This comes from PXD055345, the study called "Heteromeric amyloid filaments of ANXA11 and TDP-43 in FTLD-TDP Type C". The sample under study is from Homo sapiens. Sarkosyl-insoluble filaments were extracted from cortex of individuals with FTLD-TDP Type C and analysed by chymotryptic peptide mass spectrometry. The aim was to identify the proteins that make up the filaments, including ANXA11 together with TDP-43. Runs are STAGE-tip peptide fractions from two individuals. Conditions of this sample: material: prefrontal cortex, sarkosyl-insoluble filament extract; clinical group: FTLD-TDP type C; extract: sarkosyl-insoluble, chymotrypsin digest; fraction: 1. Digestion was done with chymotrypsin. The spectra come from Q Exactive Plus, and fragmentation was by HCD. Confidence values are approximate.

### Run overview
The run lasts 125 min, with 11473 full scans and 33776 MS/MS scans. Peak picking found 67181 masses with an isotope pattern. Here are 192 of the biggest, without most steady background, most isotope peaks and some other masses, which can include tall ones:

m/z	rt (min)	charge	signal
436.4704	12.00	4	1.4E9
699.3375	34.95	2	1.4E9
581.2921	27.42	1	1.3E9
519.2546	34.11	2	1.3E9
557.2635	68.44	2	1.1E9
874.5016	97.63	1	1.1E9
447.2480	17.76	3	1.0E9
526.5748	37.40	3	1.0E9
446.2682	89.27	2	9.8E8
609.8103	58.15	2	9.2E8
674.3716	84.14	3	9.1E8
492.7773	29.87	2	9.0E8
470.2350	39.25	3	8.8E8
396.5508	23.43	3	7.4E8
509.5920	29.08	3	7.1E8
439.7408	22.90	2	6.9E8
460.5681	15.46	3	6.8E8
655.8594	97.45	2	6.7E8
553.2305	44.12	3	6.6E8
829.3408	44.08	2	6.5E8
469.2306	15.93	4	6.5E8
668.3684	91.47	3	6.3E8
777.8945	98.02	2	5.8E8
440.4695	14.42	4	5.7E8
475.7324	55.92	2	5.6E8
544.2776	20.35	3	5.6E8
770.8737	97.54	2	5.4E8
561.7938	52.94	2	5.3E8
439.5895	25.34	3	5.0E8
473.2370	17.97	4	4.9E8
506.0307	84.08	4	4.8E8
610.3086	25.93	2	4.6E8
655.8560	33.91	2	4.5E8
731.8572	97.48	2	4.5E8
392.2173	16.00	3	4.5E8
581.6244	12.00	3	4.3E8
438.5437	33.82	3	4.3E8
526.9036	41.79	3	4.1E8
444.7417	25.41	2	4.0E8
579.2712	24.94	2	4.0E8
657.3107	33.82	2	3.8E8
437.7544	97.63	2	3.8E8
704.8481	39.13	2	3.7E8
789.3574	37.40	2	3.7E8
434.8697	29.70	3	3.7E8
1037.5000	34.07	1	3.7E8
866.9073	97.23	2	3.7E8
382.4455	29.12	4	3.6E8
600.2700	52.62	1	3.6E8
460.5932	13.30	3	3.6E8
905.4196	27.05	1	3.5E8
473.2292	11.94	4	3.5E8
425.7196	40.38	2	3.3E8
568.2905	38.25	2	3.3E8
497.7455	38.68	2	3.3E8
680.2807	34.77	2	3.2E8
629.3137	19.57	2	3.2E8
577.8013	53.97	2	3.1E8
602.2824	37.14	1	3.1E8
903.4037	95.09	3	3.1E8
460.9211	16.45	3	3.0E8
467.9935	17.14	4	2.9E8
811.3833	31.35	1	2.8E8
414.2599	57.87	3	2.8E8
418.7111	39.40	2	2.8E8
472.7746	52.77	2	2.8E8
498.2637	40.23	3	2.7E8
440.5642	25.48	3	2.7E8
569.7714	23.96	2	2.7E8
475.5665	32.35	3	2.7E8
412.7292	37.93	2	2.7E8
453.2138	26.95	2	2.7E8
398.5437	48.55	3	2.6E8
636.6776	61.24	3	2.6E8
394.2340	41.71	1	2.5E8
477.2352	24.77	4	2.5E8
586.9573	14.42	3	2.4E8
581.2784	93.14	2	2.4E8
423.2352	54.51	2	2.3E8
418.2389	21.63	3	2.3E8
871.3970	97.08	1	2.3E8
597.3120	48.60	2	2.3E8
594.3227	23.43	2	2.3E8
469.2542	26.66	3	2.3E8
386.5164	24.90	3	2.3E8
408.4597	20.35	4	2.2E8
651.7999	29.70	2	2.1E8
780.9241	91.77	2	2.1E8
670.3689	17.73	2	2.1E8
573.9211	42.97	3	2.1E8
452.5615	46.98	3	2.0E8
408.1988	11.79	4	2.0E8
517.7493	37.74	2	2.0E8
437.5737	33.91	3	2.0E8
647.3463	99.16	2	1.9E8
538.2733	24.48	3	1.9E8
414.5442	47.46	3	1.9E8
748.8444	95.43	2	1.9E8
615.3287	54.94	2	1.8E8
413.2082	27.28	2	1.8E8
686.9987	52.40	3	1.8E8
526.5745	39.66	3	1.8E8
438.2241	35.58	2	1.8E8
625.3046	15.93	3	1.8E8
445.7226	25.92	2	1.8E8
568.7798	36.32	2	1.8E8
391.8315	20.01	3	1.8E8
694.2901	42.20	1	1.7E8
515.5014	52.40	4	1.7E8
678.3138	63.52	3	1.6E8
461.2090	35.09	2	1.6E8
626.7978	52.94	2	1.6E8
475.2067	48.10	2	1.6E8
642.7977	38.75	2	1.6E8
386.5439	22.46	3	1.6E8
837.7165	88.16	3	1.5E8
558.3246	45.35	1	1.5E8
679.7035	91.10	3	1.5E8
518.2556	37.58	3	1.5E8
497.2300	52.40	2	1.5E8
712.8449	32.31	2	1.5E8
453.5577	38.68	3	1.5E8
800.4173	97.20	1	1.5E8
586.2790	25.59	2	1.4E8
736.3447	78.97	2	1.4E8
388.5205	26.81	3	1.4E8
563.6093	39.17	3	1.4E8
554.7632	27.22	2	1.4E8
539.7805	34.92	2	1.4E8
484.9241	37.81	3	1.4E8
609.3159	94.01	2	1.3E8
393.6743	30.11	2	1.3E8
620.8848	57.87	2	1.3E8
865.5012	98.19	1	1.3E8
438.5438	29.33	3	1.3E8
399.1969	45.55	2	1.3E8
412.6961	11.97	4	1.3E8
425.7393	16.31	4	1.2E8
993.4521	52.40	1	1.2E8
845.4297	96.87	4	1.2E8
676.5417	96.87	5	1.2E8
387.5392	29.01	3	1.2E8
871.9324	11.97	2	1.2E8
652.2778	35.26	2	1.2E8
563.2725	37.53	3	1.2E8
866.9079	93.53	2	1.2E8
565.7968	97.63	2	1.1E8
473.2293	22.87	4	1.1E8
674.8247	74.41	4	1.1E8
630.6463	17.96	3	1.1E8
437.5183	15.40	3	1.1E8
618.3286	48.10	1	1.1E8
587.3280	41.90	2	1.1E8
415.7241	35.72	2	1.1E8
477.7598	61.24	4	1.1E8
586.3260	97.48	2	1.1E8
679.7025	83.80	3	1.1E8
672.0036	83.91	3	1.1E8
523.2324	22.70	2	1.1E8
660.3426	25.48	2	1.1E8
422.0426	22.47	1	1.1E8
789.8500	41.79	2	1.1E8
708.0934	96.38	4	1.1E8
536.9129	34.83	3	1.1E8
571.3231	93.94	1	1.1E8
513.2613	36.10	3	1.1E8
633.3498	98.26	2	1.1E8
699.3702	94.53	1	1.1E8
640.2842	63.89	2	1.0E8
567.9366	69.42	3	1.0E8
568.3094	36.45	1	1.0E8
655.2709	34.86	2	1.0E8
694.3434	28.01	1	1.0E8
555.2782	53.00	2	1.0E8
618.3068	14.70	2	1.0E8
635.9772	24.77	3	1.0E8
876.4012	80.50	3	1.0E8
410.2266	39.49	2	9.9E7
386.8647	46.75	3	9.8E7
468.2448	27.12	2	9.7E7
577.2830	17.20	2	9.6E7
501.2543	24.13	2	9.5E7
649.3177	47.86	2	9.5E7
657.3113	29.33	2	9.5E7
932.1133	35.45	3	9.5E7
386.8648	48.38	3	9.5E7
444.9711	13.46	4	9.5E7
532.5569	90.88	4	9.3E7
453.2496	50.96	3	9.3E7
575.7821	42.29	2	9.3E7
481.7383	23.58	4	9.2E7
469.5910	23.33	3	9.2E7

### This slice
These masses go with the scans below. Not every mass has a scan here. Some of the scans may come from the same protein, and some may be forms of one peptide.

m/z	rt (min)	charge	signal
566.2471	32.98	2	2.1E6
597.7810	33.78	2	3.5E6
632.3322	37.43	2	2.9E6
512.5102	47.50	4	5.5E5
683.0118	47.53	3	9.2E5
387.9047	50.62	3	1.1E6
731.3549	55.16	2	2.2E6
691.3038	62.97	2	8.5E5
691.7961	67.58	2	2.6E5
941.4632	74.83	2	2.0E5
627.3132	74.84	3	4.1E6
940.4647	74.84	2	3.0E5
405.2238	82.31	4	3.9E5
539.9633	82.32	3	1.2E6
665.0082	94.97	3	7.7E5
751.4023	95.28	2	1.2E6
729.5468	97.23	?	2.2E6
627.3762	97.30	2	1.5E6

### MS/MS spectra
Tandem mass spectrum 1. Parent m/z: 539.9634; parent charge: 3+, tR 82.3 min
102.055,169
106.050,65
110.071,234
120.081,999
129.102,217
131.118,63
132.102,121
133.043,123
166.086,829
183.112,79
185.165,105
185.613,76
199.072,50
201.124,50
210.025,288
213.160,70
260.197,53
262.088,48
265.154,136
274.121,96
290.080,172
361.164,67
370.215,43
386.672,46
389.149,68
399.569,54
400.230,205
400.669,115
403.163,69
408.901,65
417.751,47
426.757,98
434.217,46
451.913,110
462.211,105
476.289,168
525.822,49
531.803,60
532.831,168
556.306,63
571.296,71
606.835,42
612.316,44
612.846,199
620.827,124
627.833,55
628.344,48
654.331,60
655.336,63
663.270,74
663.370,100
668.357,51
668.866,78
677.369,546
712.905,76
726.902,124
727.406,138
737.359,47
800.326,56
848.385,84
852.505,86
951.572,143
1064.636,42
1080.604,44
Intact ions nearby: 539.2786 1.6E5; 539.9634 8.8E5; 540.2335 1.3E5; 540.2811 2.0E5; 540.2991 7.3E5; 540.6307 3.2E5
Sequence: RKDPNKLVLC[Carbamidomethyl]EVF
Assignment confidence: 0.99
Fragment assignments:
imm E 102.06
imm F 120.08
imm C(cam) 133.04
y1 166.09
int LV-CO 185.17
int LV 213.16
y2 265.15
int LC[Carbamidomethyl] 274.12
int C[Carbamidomethyl]E 290.08
b6++ 370.22
int C[Carbamidomethyl]EV 389.15
b3 400.23
int LC[Carbamidomethyl]E 403.16
b7-H2O++ 417.75
b7++ 426.76
b8++ 476.29
b9++ 532.83
b10++ 612.85
b11-H2O++ 668.36
b11++ 677.37
b12++ 726.90
b12++ iso1 727.41
b7 852.51
b8 951.57

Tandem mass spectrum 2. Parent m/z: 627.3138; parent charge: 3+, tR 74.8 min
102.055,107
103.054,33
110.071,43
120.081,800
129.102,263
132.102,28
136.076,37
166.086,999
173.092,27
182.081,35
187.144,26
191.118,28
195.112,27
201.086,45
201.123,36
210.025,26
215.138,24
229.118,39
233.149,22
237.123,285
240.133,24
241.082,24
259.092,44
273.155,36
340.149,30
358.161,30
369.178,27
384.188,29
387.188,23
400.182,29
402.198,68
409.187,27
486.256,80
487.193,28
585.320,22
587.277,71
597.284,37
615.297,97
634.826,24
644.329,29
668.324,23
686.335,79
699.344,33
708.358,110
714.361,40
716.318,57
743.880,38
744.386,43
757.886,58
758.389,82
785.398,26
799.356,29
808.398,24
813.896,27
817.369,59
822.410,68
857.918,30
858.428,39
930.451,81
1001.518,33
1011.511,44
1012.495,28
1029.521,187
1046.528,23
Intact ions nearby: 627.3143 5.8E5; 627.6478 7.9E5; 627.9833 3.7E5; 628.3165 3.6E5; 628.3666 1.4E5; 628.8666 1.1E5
Sequence: SGKEGQETLVKEEVEAF
Assignment confidence: 0.99
Fragment assignments:
imm E 102.06
imm F 120.08
y1 166.09
int EA-CO 173.09
int TL-CO 187.14
int EA 201.09
int EV-CO 201.12
int TL 215.14
int EV 229.12
y2 237.12
int EE-H2O 241.08
int EE 259.09
b3 273.16
int EEV-H2O 340.15
int EEV 358.16
int KEE-H2O 369.18
b4-H2O 384.19
int KEE 387.19
b8-H2O++ 400.18
b4 402.20
b8++ 409.19
int VKEE 486.26
b6 587.28
b12-H2O++ 634.83
b13-H2O++ 699.34
b13++ 708.36
b7 716.32
b14++ 757.89
b14++ iso1 758.39
b8-H2O 799.36
b15-NH3++ 813.90
b8 817.37
b15++ 822.41
b9 930.45
a10 1001.52
b10-H2O 1011.51
b10-NH3 1012.50
b10 1029.52

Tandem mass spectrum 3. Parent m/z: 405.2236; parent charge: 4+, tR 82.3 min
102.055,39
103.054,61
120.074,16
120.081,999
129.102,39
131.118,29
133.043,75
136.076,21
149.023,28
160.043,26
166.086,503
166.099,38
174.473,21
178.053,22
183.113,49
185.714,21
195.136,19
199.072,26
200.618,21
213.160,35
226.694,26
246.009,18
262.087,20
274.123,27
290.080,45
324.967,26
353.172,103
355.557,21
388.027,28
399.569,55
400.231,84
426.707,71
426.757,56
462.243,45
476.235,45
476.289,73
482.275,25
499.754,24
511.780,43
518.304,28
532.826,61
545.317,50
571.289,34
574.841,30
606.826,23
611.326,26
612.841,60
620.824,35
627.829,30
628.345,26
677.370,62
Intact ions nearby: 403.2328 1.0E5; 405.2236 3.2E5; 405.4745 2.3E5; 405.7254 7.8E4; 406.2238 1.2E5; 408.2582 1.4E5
Same neutral mass as scan 1, at another charge and at about the same time. Shared peaks include scan 1's b3, b7++, b8++, b9++, b10++, b11++ and y1.
Sequence: RKDPNKLVLC[Carbamidomethyl]EVF
Assignment confidence: 0.99
Fragment assignments:
imm E 102.06
imm F 120.08
imm C(cam) 133.04
y1 166.09
b3++ 200.62
int LV 213.16
int C[Carbamidomethyl]E-CO 262.09
int LC[Carbamidomethyl] 274.12
int C[Carbamidomethyl]E 290.08
b9+++ 355.56
b3 400.23
b7++ 426.76
b8++ 476.29
b9++ 532.83
b5 611.33
b10++ 612.84
b11++ 677.37

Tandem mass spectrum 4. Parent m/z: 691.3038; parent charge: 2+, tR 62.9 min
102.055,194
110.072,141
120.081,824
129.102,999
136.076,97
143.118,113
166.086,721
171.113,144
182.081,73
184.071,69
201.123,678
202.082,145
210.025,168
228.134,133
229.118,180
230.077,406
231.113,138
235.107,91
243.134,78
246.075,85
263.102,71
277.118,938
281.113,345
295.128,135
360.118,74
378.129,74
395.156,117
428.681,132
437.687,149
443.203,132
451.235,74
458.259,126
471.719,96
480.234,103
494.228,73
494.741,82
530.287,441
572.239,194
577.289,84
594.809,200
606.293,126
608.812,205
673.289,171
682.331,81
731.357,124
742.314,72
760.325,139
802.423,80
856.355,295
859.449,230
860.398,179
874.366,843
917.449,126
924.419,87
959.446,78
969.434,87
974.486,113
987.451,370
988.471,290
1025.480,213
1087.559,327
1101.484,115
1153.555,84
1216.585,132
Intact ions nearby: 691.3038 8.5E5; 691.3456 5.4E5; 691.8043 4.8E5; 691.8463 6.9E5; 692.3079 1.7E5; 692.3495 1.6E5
Sequence: TGFHETSNINDF
Assignment confidence: 0.99
Fragment assignments:
imm E 102.06
imm H 110.07
imm F 120.08
y1 166.09
y2-H2O 263.10
y2 281.11
y3-NH3 378.13
y3 395.16
b8-H2O++ 428.68
b8++ 437.69
b4 443.20
b9++ 494.23
b5 572.24
b6 673.29
b7-H2O 742.31
b7 760.33
b8-H2O 856.36
b8 874.37
b9-H2O 969.43
b9 987.45
b10 1101.48

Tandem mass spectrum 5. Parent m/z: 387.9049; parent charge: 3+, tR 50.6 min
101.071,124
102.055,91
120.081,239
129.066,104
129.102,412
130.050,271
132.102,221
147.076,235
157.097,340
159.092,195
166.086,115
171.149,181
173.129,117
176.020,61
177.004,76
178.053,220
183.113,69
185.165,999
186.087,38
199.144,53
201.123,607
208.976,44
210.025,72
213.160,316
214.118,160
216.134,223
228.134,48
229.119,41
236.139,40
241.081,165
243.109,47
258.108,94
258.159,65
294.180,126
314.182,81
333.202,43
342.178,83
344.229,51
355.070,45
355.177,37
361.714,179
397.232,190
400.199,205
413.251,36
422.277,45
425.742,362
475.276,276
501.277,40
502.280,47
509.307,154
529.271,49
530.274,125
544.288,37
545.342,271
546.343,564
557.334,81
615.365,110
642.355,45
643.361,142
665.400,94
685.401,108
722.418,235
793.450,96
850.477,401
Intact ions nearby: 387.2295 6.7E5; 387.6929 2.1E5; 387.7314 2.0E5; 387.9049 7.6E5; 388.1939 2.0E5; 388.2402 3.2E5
Sequence: LVVGAGGVSKKF
Assignment confidence: 0.99
Fragment assignments:
imm F 120.08
y1 166.09
a2 185.17
int GAG 186.09
b2 213.16
int GGV 214.12
int VGA 228.13
int GAGG 243.11
y2 294.18
y6++ 333.20
int SKK 344.23
y7++ 361.71
y8++ 397.23
y3 422.28
y9++ 425.74
y10++ 475.28
y4 509.31
y6 665.40
y7 722.42
y8 793.45
y9 850.48

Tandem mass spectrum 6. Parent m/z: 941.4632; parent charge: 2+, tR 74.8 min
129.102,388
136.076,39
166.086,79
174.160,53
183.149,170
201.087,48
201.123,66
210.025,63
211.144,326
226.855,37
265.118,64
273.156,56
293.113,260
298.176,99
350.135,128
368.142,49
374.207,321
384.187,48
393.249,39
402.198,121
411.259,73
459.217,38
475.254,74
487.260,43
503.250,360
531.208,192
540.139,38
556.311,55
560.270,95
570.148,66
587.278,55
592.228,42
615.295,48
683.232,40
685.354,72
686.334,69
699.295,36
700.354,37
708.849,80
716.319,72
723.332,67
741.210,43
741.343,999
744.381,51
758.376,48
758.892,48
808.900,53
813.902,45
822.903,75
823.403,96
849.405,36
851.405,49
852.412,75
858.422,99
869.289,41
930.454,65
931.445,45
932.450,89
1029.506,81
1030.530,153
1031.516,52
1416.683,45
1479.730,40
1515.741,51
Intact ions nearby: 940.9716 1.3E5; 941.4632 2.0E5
Sequence: SGKEGQ[Deamidated]ETLVKEEVEAF picked at isotope +1
Assignment confidence: 0.90
Fragment assignments:
y1 166.09
b3 273.16
b4-H2O 384.19
b4 402.20
b5 459.22
b7-H2O 699.30
b13++ 708.85
y6 723.33
b14++ 758.38
b15-H2O++ 813.90
b15++ 822.90
b15++ iso1 823.40
b16-H2O++ 849.41
y7 851.41
y7 iso1 852.41
b16++ 858.42
b9 931.45
precursor-NH3++ 932.45
b13 1416.68
y13 1479.73
b14 1515.74

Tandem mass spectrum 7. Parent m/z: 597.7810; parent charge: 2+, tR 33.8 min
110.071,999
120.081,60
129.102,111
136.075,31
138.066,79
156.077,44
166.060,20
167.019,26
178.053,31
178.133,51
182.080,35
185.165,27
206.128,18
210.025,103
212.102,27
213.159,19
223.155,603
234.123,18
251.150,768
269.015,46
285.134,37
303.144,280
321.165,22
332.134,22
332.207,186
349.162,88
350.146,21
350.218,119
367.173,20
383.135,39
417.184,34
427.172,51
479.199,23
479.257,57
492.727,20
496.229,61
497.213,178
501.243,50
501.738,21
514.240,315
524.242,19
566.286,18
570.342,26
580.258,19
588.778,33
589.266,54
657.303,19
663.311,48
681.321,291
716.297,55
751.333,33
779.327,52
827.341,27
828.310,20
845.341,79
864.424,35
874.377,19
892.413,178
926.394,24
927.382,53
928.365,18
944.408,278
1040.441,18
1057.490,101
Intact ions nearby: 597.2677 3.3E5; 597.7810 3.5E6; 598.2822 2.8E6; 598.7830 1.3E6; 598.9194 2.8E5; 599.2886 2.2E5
Sequence: HLVESDPNHF
Assignment confidence: 0.99
Fragment assignments:
imm H 110.07
imm F 120.08
int LV-CO 185.17
int PN 212.10
int LV 213.16
a2 223.16
b2 251.15
y2-H2O 285.13
y2 303.14
b3-H2O 332.21
int PNH 349.16
b3 350.22
y3 417.18
b4 479.26
y4-H2O 496.23
y4-NH3 497.21
y4 514.24
b5 566.29
precursor-H2O++ 588.78
precursor-NH3++ 589.27
b6-H2O 663.31
b6 681.32
y6 716.30
y7-NH3 828.31
y7 845.34
a8 864.42
b8 892.41
y8-H2O 926.39
y8-NH3 927.38
y8 944.41
y9 1057.49

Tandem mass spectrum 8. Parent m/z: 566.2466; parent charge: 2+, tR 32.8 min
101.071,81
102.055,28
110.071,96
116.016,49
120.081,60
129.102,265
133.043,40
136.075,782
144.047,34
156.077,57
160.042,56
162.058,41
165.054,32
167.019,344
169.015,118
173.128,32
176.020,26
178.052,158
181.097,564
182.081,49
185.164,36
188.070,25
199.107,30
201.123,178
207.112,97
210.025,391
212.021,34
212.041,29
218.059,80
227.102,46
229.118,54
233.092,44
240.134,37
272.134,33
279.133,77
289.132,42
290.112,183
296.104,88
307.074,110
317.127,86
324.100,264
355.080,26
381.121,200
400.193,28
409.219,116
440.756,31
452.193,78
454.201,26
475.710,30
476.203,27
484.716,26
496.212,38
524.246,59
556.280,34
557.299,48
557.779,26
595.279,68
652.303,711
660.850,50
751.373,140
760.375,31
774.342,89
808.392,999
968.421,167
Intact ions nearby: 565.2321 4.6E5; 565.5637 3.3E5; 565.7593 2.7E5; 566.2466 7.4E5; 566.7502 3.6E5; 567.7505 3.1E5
Sequence: YC[Carbamidomethyl]GVGADRAY
Assignment confidence: 0.99
Fragment assignments:
imm C(cam) 133.04
imm Y 136.08
y1 182.08
int C[Carbamidomethyl]G 218.06
int DR 272.13
a2 296.10
int C[Carbamidomethyl]GV 317.13
b2 324.10
b3 381.12
int GADR 400.19
y3 409.22
b9++ 475.71
y9-NH3++ 476.20
y9++ 484.72
y4 524.25
y5 595.28
y6 652.30
y7 751.37
y8 808.39
y9 968.42

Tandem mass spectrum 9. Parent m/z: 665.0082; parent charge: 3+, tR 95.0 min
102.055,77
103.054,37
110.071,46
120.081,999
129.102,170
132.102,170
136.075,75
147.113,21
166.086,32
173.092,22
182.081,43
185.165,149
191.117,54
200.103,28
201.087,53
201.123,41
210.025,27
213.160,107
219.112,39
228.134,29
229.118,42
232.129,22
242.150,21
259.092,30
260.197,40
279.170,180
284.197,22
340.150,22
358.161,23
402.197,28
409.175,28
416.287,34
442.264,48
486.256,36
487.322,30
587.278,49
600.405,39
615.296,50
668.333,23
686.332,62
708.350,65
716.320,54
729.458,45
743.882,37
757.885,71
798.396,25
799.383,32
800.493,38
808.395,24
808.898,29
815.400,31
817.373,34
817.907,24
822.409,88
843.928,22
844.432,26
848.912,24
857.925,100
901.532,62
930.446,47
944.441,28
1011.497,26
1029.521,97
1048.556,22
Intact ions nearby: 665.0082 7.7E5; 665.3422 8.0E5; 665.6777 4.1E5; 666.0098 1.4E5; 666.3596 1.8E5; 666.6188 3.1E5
Compared with scan 2, this peptide measures about 113.08 Da heavier. The peaks in common include that scan's b6, b7, b8, b9, b10, b13++, b14++ and b15++. Moved by the same mass: that scan's y1 to 279.17 (y2 here).
Sequence: SGKEGQETLVKEEVEAFL
Assignment confidence: 0.99
Fragment assignments:
imm E 102.06
imm F 120.08
y1 132.10
int EA-CO 173.09
int LV-CO 185.17
int AF-CO 191.12
int EA 201.09
int EV-CO 201.12
int LV 213.16
int AF 219.11
int EV 229.12
int EE 259.09
y2 279.17
int EEV-H2O 340.15
int EEV 358.16
b4 402.20
int VKEE 486.26
b6 587.28
b13++ 708.35
b7 716.32
b14++ 757.89
b8 817.37
b15++ 822.41
b16++ 857.93
b9 930.45
b10 1029.52

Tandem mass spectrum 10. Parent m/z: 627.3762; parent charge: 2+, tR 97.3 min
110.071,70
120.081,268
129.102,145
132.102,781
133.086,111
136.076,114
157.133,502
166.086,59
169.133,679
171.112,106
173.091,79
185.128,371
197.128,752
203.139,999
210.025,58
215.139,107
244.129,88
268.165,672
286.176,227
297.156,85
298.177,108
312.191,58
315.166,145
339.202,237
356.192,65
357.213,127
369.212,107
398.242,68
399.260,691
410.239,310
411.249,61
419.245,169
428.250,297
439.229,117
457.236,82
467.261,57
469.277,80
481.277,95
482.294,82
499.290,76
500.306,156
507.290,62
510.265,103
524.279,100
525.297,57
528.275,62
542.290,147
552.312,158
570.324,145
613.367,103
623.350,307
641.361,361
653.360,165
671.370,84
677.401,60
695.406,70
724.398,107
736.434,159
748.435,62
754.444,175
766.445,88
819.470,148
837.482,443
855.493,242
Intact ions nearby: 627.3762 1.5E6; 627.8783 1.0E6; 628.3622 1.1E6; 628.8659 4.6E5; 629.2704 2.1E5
Sequence: ALTAAGGVLTPVAL
Assignment confidence: 0.99
Fragment assignments:
y1 132.10
a2 157.13
int PV-CO 169.13
int VA 171.11
int TA 173.09
b2 185.13
int PV 197.13
y2 203.14
int LT 215.14
int TAA 244.13
b3-H2O 268.17
b3 286.18
int TPV 298.18
int LTP 312.19
b4-H2O 339.20
b4 357.21
int TPVA 369.21
y4 399.26
b5-H2O 410.24
b5 428.25
b6-H2O 467.26
y5-H2O 482.29
y5 500.31
b7-H2O 524.28
b7 542.29
a8 613.37
b8-H2O 623.35
b8 641.36
b9-H2O 736.43
b9 754.44
b10-H2O 837.48
b10 855.49

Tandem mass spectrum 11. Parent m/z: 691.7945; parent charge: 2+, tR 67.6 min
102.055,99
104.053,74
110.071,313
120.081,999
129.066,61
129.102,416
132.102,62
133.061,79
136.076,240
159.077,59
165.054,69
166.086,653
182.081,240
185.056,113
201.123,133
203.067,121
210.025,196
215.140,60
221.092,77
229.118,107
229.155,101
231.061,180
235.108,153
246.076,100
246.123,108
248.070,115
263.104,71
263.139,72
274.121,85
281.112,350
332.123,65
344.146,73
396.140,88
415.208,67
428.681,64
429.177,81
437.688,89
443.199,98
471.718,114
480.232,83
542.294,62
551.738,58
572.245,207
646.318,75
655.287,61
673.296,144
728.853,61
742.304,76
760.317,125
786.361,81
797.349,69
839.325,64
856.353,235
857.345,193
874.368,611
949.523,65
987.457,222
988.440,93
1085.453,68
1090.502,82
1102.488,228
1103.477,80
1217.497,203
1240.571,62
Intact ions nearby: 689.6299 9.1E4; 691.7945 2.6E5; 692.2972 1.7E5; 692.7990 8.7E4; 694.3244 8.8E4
Relative to scan 4, the neutral mass is about 0.98 Da heavier. The peaks in common include that scan's b5, b6, b7, b8, b8++, b9, y1 and y2. Moved by the same mass: scan 4's b10 to 1102.49, y3 to 396.14.
Sequence: TGFHETSNIN[Deamidated]DF
Assignment confidence: 0.99
Fragment assignments:
imm E 102.06
imm H 110.07
imm F 120.08
b2 159.08
y1 166.09
int IN[Deamidated]-CO 201.12
int N[Deamidated]D-CO 203.07
int IN[Deamidated] 229.12
int N[Deamidated]D 231.06
y2-H2O 263.10
y2 281.11
int IN[Deamidated]D 344.15
y3 396.14
a4 415.21
b8-H2O++ 428.68
b8-NH3++ 429.18
b8++ 437.69
b4 443.20
b10++ 551.74
b5 572.25
b6-H2O 655.29
b6 673.30
b7-H2O 742.30
b7 760.32
b8-H2O 856.35
b8-NH3 857.35
b8 874.37
b9 987.46
b10-NH3 1085.45
b10 1102.49
b11 1217.50

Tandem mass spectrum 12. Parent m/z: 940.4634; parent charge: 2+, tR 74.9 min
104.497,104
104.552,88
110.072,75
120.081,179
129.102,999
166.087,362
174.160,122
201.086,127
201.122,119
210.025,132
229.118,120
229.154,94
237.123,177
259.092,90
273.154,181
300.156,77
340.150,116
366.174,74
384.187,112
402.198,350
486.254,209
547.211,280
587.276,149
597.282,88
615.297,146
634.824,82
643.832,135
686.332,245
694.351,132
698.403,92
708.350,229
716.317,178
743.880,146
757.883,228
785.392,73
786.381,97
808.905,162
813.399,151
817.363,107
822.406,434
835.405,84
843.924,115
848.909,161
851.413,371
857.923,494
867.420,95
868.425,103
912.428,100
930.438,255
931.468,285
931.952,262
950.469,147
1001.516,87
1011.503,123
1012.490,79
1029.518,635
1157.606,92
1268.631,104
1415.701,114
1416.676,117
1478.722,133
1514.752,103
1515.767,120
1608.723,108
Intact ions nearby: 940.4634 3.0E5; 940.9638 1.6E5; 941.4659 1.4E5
The same neutral mass as scan 2, in a different charge state and at about the same time. Recurring here: scan 2's b8, b9, b10, b13++, b14++, b15++, y1 and y2.
Sequence: SGKEGQETLVKEEVEAF
Assignment confidence: 0.99
Fragment assignments:
imm F 120.08
y1 166.09
int EA 201.09
int EV-CO 201.12
int EV 229.12
y2 237.12
int EE 259.09
b3 273.15
int VEA 300.16
b4-H2O 384.19
b4 402.20
int VKEE 486.25
b6 587.28
b12-H2O++ 634.82
b12++ 643.83
b13++ 708.35
b7 716.32
b14++ 757.88
b15-H2O++ 813.40
b8 817.36
b15++ 822.41
b16-H2O++ 848.91
y7 851.41
b16++ 857.92
y15++ 868.43
b9-H2O 912.43
b9 930.44
precursor-H2O++ 931.47
precursor-NH3++ 931.95
y8 950.47
a10 1001.52
b10-H2O 1011.50
b10-NH3 1012.49
b10 1029.52
b11 1157.61
b12-H2O 1268.63
b13 1415.70
y13 1478.72
b14 1514.75
b14 iso1 1515.77

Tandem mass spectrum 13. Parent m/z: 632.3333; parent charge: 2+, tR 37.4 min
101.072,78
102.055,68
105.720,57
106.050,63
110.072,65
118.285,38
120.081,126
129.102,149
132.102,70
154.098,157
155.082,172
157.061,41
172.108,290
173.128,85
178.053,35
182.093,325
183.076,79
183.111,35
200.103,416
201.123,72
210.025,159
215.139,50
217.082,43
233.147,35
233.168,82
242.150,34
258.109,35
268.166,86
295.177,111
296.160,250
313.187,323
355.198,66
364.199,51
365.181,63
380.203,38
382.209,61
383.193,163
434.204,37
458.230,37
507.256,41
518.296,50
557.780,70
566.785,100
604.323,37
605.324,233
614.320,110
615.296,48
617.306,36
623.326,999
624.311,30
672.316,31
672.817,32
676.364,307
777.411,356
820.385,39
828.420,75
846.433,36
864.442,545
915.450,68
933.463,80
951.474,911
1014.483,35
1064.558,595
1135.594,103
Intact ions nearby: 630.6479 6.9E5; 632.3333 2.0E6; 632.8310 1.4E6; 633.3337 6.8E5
Sequence: QALSSTASRETL
Assignment confidence: 0.99
Fragment assignments:
a1 101.07
imm E 102.06
y1 132.10
a2 172.11
int LS-CO 173.13
b2-H2O 182.09
b2-NH3 183.08
int LS-H2O 183.11
b2 200.10
int LS 201.12
y2-H2O 215.14
y2 233.15
b3-H2O 295.18
b3-NH3 296.16
b3 313.19
y7-H2O++ 380.20
b4-H2O 382.21
b4-NH3 383.19
b10-H2O++ 507.26
y4 518.30
b11-H2O++ 557.78
b11++ 566.79
y5 605.32
precursor-H2O++ 623.33
y6 676.36
y7 777.41
y8-H2O 846.43
y8 864.44
y9-H2O 933.46
y9 951.47
b10-NH3 1014.48
y10 1064.56
y11 1135.59

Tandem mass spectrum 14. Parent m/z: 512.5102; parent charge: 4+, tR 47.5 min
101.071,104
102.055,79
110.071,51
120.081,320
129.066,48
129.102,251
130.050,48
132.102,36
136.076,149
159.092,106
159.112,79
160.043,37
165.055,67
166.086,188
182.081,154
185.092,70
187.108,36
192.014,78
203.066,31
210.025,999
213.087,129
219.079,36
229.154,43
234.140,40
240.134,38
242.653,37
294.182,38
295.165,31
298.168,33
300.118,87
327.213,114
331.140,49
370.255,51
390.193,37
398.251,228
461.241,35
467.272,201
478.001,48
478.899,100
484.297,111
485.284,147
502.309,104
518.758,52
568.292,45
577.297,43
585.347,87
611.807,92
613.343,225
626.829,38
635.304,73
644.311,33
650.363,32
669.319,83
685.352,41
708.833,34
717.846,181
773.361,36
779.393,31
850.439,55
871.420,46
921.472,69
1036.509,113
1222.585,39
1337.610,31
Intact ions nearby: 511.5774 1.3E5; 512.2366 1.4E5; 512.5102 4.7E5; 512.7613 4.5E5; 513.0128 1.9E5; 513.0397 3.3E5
Sequence: RAVASQPDSVDAAERAEKF
Assignment confidence: 0.99
Fragment assignments:
imm Q 101.07
imm E 102.06
imm F 120.08
int SV-CO 159.11
y1 166.09
int PD-CO 185.09
int SV 187.11
int DS 203.07
int PD 213.09
b5-H2O++ 234.14
y2 294.18
b6-H2O++ 298.17
int PDS 300.12
b3 327.21
a4 370.26
b4 398.25
y8++ 461.24
b5-H2O 467.27
y13+++ 478.90
b5 485.28
y9++ 518.76
y10++ 568.29
a6 585.35
y11++ 611.81
b6 613.34
y5 650.36
y12++ 669.32
y13-H2O++ 708.83
y13++ 717.85
y14-NH3++ 773.36
y6 779.39
y7 850.44
y8 921.47
y9 1036.51

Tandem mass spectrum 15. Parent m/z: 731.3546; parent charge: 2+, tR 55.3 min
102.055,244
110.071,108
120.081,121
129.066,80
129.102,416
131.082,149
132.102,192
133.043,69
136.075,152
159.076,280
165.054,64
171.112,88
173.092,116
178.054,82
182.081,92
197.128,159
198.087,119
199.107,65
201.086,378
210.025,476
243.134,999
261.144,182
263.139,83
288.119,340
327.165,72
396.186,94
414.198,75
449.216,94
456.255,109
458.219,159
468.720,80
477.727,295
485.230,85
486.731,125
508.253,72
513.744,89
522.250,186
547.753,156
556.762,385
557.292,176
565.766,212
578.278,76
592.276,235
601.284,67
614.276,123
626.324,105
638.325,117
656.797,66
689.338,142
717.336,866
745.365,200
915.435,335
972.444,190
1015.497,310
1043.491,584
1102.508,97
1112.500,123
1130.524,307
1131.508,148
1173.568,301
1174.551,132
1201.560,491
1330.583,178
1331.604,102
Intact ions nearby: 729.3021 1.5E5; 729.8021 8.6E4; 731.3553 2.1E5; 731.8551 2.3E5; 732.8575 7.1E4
Sequence: ARDLTC[Carbamidomethyl]PTGASAEL
Assignment confidence: 0.99
Fragment assignments:
imm E 102.06
int GA 129.07
int TG-CO 131.08
y1 132.10
imm C(cam) 133.04
int TG 159.08
int PT-CO 171.11
int AE-CO 173.09
int PT 199.11
int AE 201.09
y2-H2O 243.13
y2 261.14
int SAE 288.12
int PTGA 327.17
int PTGAS 414.20
b8-H2O++ 449.22
b4 456.26
b8++ 458.22
b9-H2O++ 477.73
b9++ 486.73
b10++ 522.25
b11-H2O++ 556.76
b11++ 565.77
b12-H2O++ 592.28
b12++ 601.28
b13-H2O++ 656.80
a6 689.34
b6 717.34
y8 745.37
b8 915.44
a10 1015.50
b10 1043.49
b11 1130.52
a12 1173.57
b12 1201.56

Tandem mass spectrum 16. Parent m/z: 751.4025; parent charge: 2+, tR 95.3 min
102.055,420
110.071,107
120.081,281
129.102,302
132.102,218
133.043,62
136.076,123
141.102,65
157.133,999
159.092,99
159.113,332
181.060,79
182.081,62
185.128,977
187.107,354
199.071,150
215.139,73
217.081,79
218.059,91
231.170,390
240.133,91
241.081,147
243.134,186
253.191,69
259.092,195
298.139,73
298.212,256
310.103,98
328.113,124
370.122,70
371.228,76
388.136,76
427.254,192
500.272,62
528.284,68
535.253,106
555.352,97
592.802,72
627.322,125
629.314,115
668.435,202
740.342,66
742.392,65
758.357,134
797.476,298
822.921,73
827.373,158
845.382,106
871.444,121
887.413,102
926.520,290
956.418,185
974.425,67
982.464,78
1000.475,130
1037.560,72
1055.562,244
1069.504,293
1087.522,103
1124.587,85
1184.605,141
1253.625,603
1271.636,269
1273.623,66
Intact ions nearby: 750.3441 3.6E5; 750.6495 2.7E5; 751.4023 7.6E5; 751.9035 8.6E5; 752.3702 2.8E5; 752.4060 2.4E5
Sequence: ALLEKLEEEESVL
Assignment confidence: 0.99
Fragment assignments:
imm E 102.06
y1 132.10
a2 157.13
int SV-CO 159.11
b2 185.13
int SV 187.11
int ES-H2O 199.07
int LE-CO 215.14
int ES 217.08
y2 231.17
int EE-H2O 241.08
int LE 243.13
int EE 259.09
b3 298.21
int EEE-H2O 370.12
int LEK 371.23
int EEE 388.14
b4 427.25
int EKLE 500.27
b9++ 528.28
b5 555.35
b10++ 592.80
b11-H2O++ 627.32
b6 668.44
precursor-H2O++ 742.39
b7 797.48
b8 926.52
b9-H2O 1037.56
b9 1055.56
b10 1184.61
b11-H2O 1253.63
b11 1271.64

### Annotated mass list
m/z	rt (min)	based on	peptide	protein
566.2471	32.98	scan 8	YC[Carbamidomethyl]GVGADRAY	GLUL
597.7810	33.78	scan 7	HLVESDPNHF	CARNS1
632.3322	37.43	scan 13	QALSSTASRETL	CARNS1
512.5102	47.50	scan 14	RAVASQPDSVDAAERAEKF	PANK4
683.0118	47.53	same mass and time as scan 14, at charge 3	RAVASQPDSVDAAERAEKF	PANK4
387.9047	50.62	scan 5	LVVGAGGVSKKF	CARNS1
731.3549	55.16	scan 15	ARDLTC[Carbamidomethyl]PTGASAEL	CARNS1
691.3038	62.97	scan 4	TGFHETSNINDF	GLUL
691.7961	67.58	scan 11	TGFHETSNIN[Deamidated]DF	GLUL
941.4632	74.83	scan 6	SGKEGQ[Deamidated]ETLVKEEVEAF picked at isotope +1	CARNS1
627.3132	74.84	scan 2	SGKEGQETLVKEEVEAF	CARNS1
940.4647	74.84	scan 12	SGKEGQETLVKEEVEAF	CARNS1
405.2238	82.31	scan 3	RKDPNKLVLC[Carbamidomethyl]EVF	GLUL
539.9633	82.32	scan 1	RKDPNKLVLC[Carbamidomethyl]EVF	GLUL
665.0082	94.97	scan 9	SGKEGQETLVKEEVEAFL	CARNS1
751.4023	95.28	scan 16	ALLEKLEEEESVL	CARNS1
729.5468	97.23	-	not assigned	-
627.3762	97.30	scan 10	ALTAAGGVLTPVAL	CARNS1

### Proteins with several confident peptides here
- Scans 1, 3, 4, 8 and 11: 3 peptides of Glutamine synthetase (GLUL, P15104). These scans cover residues 90-102, 162-171 and 301-312 of its 373 residues.
- Scans 2, 5, 6, 7, 9, 10, 12, 13, 15 and 16: 8 peptides of Carnosine synthase 1 (CARNS1, A5YM72). These scans cover residues 70-83, 134-151, 194-206, 330-343, 397-408, 421-430 and 748-759 of its 827 residues.